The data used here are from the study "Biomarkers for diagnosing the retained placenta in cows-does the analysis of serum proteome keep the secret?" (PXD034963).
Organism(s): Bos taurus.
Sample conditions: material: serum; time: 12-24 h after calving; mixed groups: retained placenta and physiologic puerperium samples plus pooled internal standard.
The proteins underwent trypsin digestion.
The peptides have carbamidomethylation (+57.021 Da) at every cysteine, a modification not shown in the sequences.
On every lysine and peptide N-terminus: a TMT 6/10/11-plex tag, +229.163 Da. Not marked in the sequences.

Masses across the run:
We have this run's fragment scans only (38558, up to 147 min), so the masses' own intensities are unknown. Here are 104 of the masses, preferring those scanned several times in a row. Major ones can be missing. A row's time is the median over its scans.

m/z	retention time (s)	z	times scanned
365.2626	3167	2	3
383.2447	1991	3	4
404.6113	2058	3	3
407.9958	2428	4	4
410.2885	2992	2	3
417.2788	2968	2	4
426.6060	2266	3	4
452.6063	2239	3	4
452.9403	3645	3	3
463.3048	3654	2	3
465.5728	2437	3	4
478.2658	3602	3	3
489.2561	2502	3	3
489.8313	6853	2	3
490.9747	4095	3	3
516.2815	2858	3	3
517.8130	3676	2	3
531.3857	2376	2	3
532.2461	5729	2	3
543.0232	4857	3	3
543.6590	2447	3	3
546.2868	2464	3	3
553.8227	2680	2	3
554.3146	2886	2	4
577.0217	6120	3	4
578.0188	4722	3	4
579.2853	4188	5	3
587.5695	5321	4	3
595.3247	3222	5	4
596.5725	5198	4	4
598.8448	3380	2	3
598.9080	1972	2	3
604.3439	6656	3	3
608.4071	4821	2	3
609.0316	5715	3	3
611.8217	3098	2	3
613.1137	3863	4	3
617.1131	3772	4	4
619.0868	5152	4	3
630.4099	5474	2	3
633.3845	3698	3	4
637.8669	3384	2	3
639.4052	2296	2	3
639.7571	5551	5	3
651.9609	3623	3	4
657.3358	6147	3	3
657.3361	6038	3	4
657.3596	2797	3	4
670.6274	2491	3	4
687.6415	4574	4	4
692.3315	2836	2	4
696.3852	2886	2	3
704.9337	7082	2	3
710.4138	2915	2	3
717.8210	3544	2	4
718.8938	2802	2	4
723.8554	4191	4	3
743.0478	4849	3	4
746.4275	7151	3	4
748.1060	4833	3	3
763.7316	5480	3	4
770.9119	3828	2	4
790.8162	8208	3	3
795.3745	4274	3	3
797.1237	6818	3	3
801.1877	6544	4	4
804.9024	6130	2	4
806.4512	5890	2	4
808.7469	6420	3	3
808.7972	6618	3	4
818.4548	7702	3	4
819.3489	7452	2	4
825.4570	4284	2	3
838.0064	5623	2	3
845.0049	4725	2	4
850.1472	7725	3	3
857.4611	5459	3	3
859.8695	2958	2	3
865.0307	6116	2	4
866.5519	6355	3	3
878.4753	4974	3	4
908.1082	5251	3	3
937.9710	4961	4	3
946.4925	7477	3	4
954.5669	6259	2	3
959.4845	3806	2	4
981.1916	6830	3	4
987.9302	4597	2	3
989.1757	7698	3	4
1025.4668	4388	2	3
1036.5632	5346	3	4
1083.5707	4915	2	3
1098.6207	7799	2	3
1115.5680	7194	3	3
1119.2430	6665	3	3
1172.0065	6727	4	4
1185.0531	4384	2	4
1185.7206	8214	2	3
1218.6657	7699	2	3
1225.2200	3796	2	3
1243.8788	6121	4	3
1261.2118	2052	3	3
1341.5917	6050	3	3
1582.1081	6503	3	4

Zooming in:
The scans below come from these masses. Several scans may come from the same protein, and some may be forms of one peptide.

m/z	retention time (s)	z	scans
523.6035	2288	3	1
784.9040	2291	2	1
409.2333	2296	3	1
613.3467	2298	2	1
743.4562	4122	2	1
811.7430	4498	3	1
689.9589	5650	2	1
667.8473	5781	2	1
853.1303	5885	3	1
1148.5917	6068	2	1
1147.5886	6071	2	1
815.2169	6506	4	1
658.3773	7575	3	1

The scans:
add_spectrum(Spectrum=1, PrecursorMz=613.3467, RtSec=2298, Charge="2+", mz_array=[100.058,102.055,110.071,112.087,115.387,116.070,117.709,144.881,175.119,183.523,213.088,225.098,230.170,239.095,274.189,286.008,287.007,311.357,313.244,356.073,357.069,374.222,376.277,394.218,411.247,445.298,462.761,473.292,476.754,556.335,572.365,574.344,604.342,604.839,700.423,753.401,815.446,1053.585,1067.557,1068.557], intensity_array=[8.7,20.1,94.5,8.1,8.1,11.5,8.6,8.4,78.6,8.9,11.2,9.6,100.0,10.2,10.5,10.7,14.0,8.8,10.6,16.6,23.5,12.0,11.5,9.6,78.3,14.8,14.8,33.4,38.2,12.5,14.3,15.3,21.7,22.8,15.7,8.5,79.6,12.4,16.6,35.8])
Assignments: 175.119 = y1 +R | 274.189 = y2 +V | 411.247 = y3 +H | 753.401 = y6 +VQD | 374.222 = b2 +GS | 473.292 = b3 +V | 572.365 = b4 +V | 700.423 = b5 +Q | 815.446 = b6 +D | 476.754 = b7++ +H | 394.218 = y3-NH3 | 445.298 = a3 | 604.342 = precursor-H2O++ | 604.839 = precursor-NH3++ | 110.071 = imm H | 112.087 = imm R-NH3 | 230.170 = intact tag
Best hit: GSVVQDHVR
Reliability: 99%

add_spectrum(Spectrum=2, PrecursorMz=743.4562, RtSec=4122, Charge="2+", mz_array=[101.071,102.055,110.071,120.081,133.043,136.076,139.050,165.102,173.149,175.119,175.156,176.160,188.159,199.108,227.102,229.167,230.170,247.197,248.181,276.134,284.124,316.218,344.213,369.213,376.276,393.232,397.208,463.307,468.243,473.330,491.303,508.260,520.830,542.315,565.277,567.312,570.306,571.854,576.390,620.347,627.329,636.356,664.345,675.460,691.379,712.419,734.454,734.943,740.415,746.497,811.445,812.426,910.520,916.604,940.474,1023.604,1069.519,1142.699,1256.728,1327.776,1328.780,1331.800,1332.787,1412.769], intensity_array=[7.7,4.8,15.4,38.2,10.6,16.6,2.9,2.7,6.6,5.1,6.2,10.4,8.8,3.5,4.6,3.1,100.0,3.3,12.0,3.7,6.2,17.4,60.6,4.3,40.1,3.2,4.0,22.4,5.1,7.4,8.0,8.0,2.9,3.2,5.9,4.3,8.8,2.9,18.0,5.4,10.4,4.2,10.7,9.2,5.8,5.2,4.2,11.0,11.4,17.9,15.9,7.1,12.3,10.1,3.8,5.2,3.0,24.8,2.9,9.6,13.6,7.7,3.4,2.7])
Assignments: 376.276 = y1 +K | 463.307 = y2 +S | 576.390 = y3 +I | 675.460 = y4 +V | 746.497 = y5 +A | 916.604 = y7 +GI | 1142.699 = y9 +PE | 571.854 = y9++ | 344.213 = b1 +N | 570.306 = b3 +PE | 627.329 = b4 +G | 740.415 = b5 +I | 811.445 = b6 +A | 910.520 = b7 +V | 1023.604 = b8 +I | 316.218 = a1 | 542.315 = a3 | 712.419 = a5 | 734.454 = precursor-H2O++ | 734.943 = precursor-NH3++ | 199.108 = internal PE-CO | 227.102 = internal PE | 284.124 = internal PEG | 397.208 = internal PEGI | 468.243 = internal PEGIA | 567.312 = internal PEGIAV | 102.055 = imm E | 230.170 = intact tag
Best hit: NPEGIAVISK
Reliability: 99%

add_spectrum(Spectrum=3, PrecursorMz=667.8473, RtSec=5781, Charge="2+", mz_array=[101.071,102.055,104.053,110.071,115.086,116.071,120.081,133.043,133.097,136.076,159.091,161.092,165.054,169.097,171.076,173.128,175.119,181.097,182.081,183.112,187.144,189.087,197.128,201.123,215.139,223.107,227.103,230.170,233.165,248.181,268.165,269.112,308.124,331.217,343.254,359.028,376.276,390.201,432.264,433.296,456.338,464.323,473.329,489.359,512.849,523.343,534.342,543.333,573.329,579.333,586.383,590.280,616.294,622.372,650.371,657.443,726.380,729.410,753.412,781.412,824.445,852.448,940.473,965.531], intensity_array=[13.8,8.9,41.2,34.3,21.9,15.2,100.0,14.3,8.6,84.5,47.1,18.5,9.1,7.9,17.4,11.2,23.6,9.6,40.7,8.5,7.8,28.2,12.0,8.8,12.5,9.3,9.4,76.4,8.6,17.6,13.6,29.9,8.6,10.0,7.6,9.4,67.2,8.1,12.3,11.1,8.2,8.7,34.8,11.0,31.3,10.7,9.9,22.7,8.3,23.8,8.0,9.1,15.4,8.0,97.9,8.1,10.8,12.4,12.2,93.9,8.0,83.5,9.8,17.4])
Assignments: 182.081 = y1 +Y | 269.112 = y2 +S | 331.217 = b1 +T | 432.264 = b2 +T | 579.333 = b3 +F | 650.371 = b4 +A | 781.412 = b5 +M | 852.448 = b6 +A | 965.531 = b7 +I | 622.372 = a4 | 753.412 = a5 | 161.092 = internal TS-CO | 171.076 = internal TS-H2O | 187.144 = internal IT-CO | 189.087 = internal TS | 197.128 = internal IT-H2O | 215.139 = internal IT | 104.053 = imm M | 120.081 = imm F | 136.076 = imm Y | 230.170 = intact tag
Best hit: TTFAMAITSY
Reliability: 99%

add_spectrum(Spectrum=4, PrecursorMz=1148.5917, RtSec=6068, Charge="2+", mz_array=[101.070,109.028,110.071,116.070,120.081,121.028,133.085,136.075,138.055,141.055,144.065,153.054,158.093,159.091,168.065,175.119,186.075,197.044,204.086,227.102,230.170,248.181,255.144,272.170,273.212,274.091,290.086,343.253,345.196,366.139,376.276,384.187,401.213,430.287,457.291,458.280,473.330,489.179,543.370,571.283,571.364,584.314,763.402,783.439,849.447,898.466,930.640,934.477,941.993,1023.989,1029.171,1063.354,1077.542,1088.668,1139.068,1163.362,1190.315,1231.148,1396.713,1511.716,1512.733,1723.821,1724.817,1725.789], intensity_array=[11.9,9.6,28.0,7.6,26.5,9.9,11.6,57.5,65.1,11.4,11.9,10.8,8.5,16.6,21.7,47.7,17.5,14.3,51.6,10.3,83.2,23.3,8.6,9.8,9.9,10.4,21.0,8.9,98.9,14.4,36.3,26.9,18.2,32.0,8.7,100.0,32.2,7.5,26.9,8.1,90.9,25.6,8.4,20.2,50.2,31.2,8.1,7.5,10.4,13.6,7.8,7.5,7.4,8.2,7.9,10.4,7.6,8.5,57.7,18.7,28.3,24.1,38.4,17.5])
Assignments: 175.119 = y1 +R | 401.213 = y3 +PE | 849.447 = y7 | 1077.542 = y9 +ID | 1396.713 = y12 +GVY | 1511.716 = y13 +N(deam) | 1723.821 = y15 +PD | 345.196 = b1 +D | 458.280 = b2 +L | 571.364 = b3 +L | 783.439 = b5 +PD | 898.466 = b6 +N(deam) | 158.093 = y1-NH3 | 384.187 = y3-NH3 | 430.287 = a2 | 543.370 = a3 | 1139.068 = precursor-NH3++ | 227.102 = internal PE | 120.081 = imm F | 136.075 = imm Y | 230.170 = intact tag | 1724.817 = y15 isotope
Best hit: DLLPDN(deam)GVYIDSFTLPER picked at isotope +2
Reliability: 90%

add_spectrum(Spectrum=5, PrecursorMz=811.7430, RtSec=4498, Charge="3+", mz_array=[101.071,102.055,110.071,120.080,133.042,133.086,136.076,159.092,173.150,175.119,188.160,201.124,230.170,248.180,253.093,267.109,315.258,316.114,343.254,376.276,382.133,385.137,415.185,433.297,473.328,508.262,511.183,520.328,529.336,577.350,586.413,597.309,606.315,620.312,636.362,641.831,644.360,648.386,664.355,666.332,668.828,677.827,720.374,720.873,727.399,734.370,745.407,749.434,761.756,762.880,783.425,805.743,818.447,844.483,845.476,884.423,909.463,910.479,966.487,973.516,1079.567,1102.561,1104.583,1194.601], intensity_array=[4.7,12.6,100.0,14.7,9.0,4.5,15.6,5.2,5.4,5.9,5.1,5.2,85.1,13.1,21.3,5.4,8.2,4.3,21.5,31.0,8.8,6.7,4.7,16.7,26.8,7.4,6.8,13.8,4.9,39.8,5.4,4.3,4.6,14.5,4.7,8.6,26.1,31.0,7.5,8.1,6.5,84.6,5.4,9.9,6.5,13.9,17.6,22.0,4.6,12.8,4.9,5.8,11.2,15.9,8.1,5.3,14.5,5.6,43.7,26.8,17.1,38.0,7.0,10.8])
Assignments: 376.276 = y1 +K | 433.297 = y2 +G | 520.328 = y3 +S | 577.350 = y4 +G | 648.386 = y5 +A | 749.434 = y6 +T | 909.463 = y7 +C | 966.487 = y8 +G | 1079.567 = y9 +I | 1194.601 = y10 +D | 666.332 = y11++ +H | 343.254 = b1 +I | 529.336 = b2 +W | 644.360 = b3 +D | 745.407 = b4 +T | 844.483 = b5 +V | 973.516 = b6 +E | 1102.561 = b7 +E | 620.312 = b8++ +H | 677.827 = b9++ +D | 734.370 = b10++ +I | 762.880 = b11++ +G | 727.399 = b4-H2O | 668.828 = b9-H2O++ | 315.258 = a1 | 805.743 = precursor-H2O+++ | 201.124 = internal TV | 253.093 = internal HD | 267.109 = internal EH | 382.133 = internal EHD | 102.055 = imm E | 110.071 = imm H | 133.042 = imm C(cam) | 159.092 = imm W | 230.170 = intact tag
Best hit: IWDTVEEHDIGCTAGSGK
Reliability: 99%

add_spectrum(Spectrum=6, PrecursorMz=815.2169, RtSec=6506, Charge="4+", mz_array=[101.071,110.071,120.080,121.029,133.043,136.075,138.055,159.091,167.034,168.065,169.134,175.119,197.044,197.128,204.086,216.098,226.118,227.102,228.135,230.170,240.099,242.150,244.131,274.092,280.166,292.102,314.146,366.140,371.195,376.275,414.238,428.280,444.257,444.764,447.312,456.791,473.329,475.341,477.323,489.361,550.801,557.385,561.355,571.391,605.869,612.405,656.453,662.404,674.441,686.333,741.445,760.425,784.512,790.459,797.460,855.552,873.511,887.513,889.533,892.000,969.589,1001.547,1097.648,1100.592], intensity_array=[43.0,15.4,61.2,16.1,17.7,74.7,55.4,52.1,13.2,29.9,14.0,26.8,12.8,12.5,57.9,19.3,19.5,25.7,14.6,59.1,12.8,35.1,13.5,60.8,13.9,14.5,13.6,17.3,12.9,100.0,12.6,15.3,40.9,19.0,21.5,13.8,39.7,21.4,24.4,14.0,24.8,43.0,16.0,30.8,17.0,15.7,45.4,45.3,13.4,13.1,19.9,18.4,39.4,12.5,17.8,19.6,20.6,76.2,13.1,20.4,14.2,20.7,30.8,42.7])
Assignments: 376.275 = y1 +K | 477.323 = y2 +T | 662.404 = y4 +GQ | 790.459 = y5 +Q | 887.513 = y6 +P | 444.257 = y6++ | 1001.547 = y7 +N | 557.385 = b3 +TLL | 656.453 = b4 +V | 784.512 = b5 +Q | 855.552 = b6 +A | 969.589 = b8 +GG | 1097.648 = b9 +Q | 314.146 = internal QGQ | 371.195 = internal QIE | 101.071 = imm Q | 120.080 = imm F | 230.170 = intact tag
Best hit: TLLVQAGGQIEQISQSFLLNPQGQTK picked at isotope +1
Reliability: 90%

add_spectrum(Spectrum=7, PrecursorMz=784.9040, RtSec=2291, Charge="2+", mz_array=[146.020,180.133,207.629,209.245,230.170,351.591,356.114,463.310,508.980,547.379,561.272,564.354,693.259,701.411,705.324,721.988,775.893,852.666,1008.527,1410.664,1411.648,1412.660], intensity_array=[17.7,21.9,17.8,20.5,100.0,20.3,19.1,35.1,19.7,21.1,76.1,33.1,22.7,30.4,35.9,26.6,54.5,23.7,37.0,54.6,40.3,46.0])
Assignments: 463.310 = y2 +SK | 564.354 = y3 +T | 701.411 = y4 +H | 1008.527 = y7 +GSY | 561.272 = b3 +SED | 705.324 = b5 +GS | 775.893 = precursor-H2O++ | 230.170 = intact tag
Best hit: SEDGSYHTSK
Reliability: 99%

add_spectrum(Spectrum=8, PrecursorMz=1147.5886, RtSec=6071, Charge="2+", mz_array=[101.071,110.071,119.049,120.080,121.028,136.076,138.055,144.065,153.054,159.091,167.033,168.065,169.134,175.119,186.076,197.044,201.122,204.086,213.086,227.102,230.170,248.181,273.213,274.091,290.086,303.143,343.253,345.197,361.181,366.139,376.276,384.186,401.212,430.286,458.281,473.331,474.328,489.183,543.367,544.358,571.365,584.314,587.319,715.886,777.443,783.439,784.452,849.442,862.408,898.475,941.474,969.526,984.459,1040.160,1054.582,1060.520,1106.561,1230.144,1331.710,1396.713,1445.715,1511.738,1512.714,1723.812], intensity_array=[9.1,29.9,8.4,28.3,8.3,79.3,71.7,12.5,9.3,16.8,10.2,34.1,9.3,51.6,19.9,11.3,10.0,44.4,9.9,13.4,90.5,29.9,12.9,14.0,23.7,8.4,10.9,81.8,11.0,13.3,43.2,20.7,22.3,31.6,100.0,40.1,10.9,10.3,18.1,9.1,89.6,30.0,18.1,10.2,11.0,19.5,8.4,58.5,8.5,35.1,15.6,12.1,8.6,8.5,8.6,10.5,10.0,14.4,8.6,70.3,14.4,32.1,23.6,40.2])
Assignments: 175.119 = y1 +R | 401.212 = y3 +PE | 849.442 = y7 | 1396.713 = y12 | 1511.738 = y13 +N(deam) | 1723.812 = y15 +PD | 862.408 = y15++ | 345.197 = b1 +D | 458.281 = b2 +L | 571.365 = b3 +L | 783.439 = b5 +PD | 898.475 = b6 +N(deam) | 1054.582 = b8 +GV | 1445.715 = b11 +YID | 384.186 = y3-NH3 | 1060.520 = y9-NH3 | 430.286 = a2 | 543.367 = a3 | 213.086 = internal PD | 227.102 = internal PE | 120.080 = imm F | 136.076 = imm Y | 230.170 = intact tag
Best hit: DLLPDN(deam)GVYIDSFTLPER
Reliability: 99%

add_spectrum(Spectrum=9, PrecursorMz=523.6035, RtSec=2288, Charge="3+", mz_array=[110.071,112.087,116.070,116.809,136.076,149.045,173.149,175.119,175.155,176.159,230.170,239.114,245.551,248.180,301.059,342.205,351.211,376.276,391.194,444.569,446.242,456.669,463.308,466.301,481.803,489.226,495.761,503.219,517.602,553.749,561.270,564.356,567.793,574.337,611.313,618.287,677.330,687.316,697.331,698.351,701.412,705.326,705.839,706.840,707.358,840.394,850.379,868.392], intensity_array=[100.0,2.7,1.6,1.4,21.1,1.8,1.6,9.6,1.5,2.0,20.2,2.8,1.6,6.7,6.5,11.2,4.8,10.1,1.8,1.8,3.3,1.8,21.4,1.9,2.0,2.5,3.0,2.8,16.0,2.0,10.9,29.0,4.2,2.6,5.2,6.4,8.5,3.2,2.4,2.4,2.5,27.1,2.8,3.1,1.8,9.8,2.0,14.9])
Same neutral mass as scan 7, at another charge and at about the same time. The peaks in common include scan 7's b3, b5, y2, y3 and y4.
Assignments: 376.276 = y1 +K | 463.308 = y2 +S | 564.356 = y3 +T | 701.412 = y4 +H | 351.211 = y4++ | 446.242 = b2 +SE | 561.270 = b3 +D | 618.287 = b4 +G | 705.326 = b5 +S | 868.392 = b6 +Y | 503.219 = b7++ +H | 553.749 = b8++ +T | 342.205 = y4-H2O++ | 495.761 = y7-H2O++ | 687.316 = b5-H2O | 850.379 = b6-H2O | 677.330 = a5 | 840.394 = a6 | 517.602 = precursor-H2O+++ | 239.114 = internal HT | 110.071 = imm H | 136.076 = imm Y | 230.170 = intact tag
Best hit: SEDGSYHTSK
Reliability: 99%

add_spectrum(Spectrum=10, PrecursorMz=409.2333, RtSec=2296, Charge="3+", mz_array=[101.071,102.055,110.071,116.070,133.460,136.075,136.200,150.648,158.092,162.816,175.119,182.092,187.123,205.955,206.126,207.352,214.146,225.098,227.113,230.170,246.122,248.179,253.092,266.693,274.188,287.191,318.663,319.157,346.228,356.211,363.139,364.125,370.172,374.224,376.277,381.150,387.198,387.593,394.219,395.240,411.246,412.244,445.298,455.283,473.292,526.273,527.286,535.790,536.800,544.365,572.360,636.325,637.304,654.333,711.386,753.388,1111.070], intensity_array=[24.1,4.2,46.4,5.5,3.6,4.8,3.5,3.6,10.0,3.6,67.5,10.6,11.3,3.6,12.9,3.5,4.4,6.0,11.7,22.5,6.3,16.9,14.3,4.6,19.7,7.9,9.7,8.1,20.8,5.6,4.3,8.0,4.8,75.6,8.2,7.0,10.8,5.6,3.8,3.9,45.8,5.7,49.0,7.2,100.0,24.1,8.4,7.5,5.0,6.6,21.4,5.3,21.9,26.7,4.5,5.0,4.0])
Same neutral mass as scan 1, at another charge and at about the same time. The peaks in common include scan 1's b2, b3, b4, y1, y2 and y3.
Assignments: 175.119 = y1 +R | 274.188 = y2 +V | 411.246 = y3 +H | 206.126 = y3++ | 526.273 = y4 +D | 654.333 = y5 +Q | 287.191 = b1 +G | 374.224 = b2 +S | 473.292 = b3 +V | 572.360 = b4 +V | 158.092 = y1-NH3 | 394.219 = y3-NH3 | 636.325 = y5-H2O | 637.304 = y5-NH3 | 318.663 = y5-H2O++ | 319.157 = y5-NH3++ | 356.211 = b2-H2O | 455.283 = b3-H2O | 346.228 = a2 | 445.298 = a3 | 544.365 = a4 | 225.098 = internal DH-CO | 253.092 = internal DH | 381.150 = internal QDH | 101.071 = imm Q | 110.071 = imm H | 230.170 = intact tag
Best hit: GSVVQDHVR
Reliability: 99%

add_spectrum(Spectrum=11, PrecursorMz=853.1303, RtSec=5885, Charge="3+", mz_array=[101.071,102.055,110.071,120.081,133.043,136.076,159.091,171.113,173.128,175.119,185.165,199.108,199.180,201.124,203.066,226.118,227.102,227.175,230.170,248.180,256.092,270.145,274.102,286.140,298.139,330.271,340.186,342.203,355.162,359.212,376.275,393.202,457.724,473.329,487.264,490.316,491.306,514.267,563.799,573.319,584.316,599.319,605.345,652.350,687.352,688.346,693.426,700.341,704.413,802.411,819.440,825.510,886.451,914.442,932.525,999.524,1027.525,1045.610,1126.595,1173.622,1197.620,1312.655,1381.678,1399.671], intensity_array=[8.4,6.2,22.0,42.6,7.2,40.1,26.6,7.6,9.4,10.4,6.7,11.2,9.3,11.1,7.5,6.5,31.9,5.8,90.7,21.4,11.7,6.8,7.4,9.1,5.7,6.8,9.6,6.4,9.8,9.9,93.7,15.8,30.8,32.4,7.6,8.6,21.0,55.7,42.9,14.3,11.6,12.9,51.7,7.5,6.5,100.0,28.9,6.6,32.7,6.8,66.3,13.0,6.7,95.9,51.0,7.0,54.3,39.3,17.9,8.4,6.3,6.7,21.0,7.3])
Assignments: 376.275 = y1 +K | 491.306 = y2 +D | 605.345 = y3 +N | 704.413 = y4 +V | 819.440 = y5 +D | 932.525 = y6 +I | 1045.610 = y7 +L | 573.319 = b4 | 688.346 = b5 +D | 914.442 = b7 +PE | 1027.525 = b8 +L | 1126.595 = b9 +V | 1197.620 = b10 +A | 1312.655 = b11 +D | 802.411 = y5-NH3 | 1381.678 = b12-H2O | 886.451 = a7 | 999.524 = a8 | 171.113 = internal VA | 173.128 = internal SI-CO | 199.108 = internal PE-CO | 199.180 = internal IL-CO | 201.124 = internal SI | 203.066 = internal DS | 227.102 = internal PE | 227.175 = internal IL | 256.092 = internal ADS-H2O | 274.102 = internal ADS | 286.140 = internal VAD | 340.186 = internal PEL | 342.203 = internal ELV | 101.071 = imm Q | 102.055 = imm E | 230.170 = intact tag
Best hit: GTGQDPELVADSILIDVNDK
Reliability: 99%

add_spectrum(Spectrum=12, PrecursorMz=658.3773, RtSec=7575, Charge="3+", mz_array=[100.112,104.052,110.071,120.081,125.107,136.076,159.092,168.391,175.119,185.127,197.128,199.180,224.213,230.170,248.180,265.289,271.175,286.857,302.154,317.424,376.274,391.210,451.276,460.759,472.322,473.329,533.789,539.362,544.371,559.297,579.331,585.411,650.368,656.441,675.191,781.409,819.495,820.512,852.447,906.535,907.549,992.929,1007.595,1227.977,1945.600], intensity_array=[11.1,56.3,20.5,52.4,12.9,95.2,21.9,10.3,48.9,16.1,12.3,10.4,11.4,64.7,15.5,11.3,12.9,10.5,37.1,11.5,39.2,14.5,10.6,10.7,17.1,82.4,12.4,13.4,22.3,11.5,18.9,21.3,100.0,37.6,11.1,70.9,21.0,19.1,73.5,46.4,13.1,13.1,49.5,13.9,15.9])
Assignments: 175.119 = y1 +R | 472.322 = y4 +ALI | 585.411 = y5 +L | 656.441 = y6 +A | 819.495 = y7 +Y | 906.535 = y8 +S | 1007.595 = y9 +T | 579.331 = b3 +TTF | 650.368 = b4 +A | 781.409 = b5 +M | 852.447 = b6 +A | 271.175 = y2-NH3 | 185.127 = internal AI | 104.052 = imm M | 120.081 = imm F | 136.076 = imm Y | 230.170 = intact tag
Best hit: TTFAMAITSYALALIR picked at isotope +1
Reliability: 99%

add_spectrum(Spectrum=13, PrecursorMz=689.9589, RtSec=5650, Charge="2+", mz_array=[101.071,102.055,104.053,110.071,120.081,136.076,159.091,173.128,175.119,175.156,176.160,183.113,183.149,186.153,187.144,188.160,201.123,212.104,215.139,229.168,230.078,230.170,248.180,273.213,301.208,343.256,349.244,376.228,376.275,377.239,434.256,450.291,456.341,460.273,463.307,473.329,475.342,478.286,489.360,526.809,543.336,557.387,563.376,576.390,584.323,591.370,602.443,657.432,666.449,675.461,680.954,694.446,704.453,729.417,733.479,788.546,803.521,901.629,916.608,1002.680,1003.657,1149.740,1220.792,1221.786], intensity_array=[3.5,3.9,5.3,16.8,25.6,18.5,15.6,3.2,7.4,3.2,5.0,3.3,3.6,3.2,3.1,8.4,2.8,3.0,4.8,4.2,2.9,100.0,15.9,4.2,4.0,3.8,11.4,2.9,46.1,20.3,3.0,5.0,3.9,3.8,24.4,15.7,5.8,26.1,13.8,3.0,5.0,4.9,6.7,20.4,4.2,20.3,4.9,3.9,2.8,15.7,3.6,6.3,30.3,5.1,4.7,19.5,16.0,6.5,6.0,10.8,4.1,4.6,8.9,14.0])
Assignments: 376.275 = y1 +K | 463.307 = y2 +S | 576.390 = y3 +L | 675.461 = y4 +V | 788.546 = y5 +L | 901.629 = y6 +I | 1002.680 = y7 +T | 377.239 = b1 +F | 478.286 = b2 +T | 591.370 = b3 +I | 704.453 = b4 +L | 803.521 = b5 +V | 916.608 = b6 +L | 460.273 = b2-H2O | 349.244 = a1 | 450.291 = a2 | 563.376 = a3 | 680.954 = precursor-H2O++ | 173.128 = internal LS-CO | 183.113 = internal LS-H2O | 187.144 = internal TI-CO | 201.123 = internal LS | 215.139 = internal TI | 120.081 = imm F | 230.170 = intact tag
Best hit: FTILVLSK
Reliability: 99%

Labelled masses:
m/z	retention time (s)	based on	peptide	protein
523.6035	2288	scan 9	SEDGSYHTSK	Complement C3 (E1B805)
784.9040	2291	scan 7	SEDGSYHTSK	Complement C3 (E1B805)
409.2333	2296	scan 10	GSVVQDHVR	Complement C3 (E1B805)
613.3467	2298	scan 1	GSVVQDHVR	Complement C3 (E1B805)
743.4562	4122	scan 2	NPEGIAVISK	Complement C3 (E1B805)
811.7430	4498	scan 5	IWDTVEEHDIGCTAGSGK	Complement C3 (E1B805)
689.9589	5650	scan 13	FTILVLSK	Complement C3 (E1B805)
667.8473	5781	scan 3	TTFAMAITSY	Complement C3 (E1B805)
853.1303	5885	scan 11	GTGQDPELVADSILIDVNDK	Complement C3 (E1B805)
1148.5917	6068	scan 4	DLLPDN(deam)GVYIDSFTLPER picked at isotope +2	Complement C3 (E1B805)
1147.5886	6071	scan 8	DLLPDN(deam)GVYIDSFTLPER	Complement C3 (E1B805)
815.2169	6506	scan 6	TLLVQAGGQIEQISQSFLLNPQGQTK picked at isotope +1	Complement C3 (E1B805)
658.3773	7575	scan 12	TTFAMAITSYALALIR picked at isotope +1	Complement C3 (E1B805)

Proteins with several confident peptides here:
- Scans 1, 2, 3, 4, 5, 6, 7, 8, 9, 10, 11, 12 and 13: 10 peptides of Complement C3 (LOC528040, E1B805). These scans cover residues 176-203, 488-495, 537-556, 615-632, 918-926, 928-953, 1056-1065 and 1182-1197 of its 1662 residues.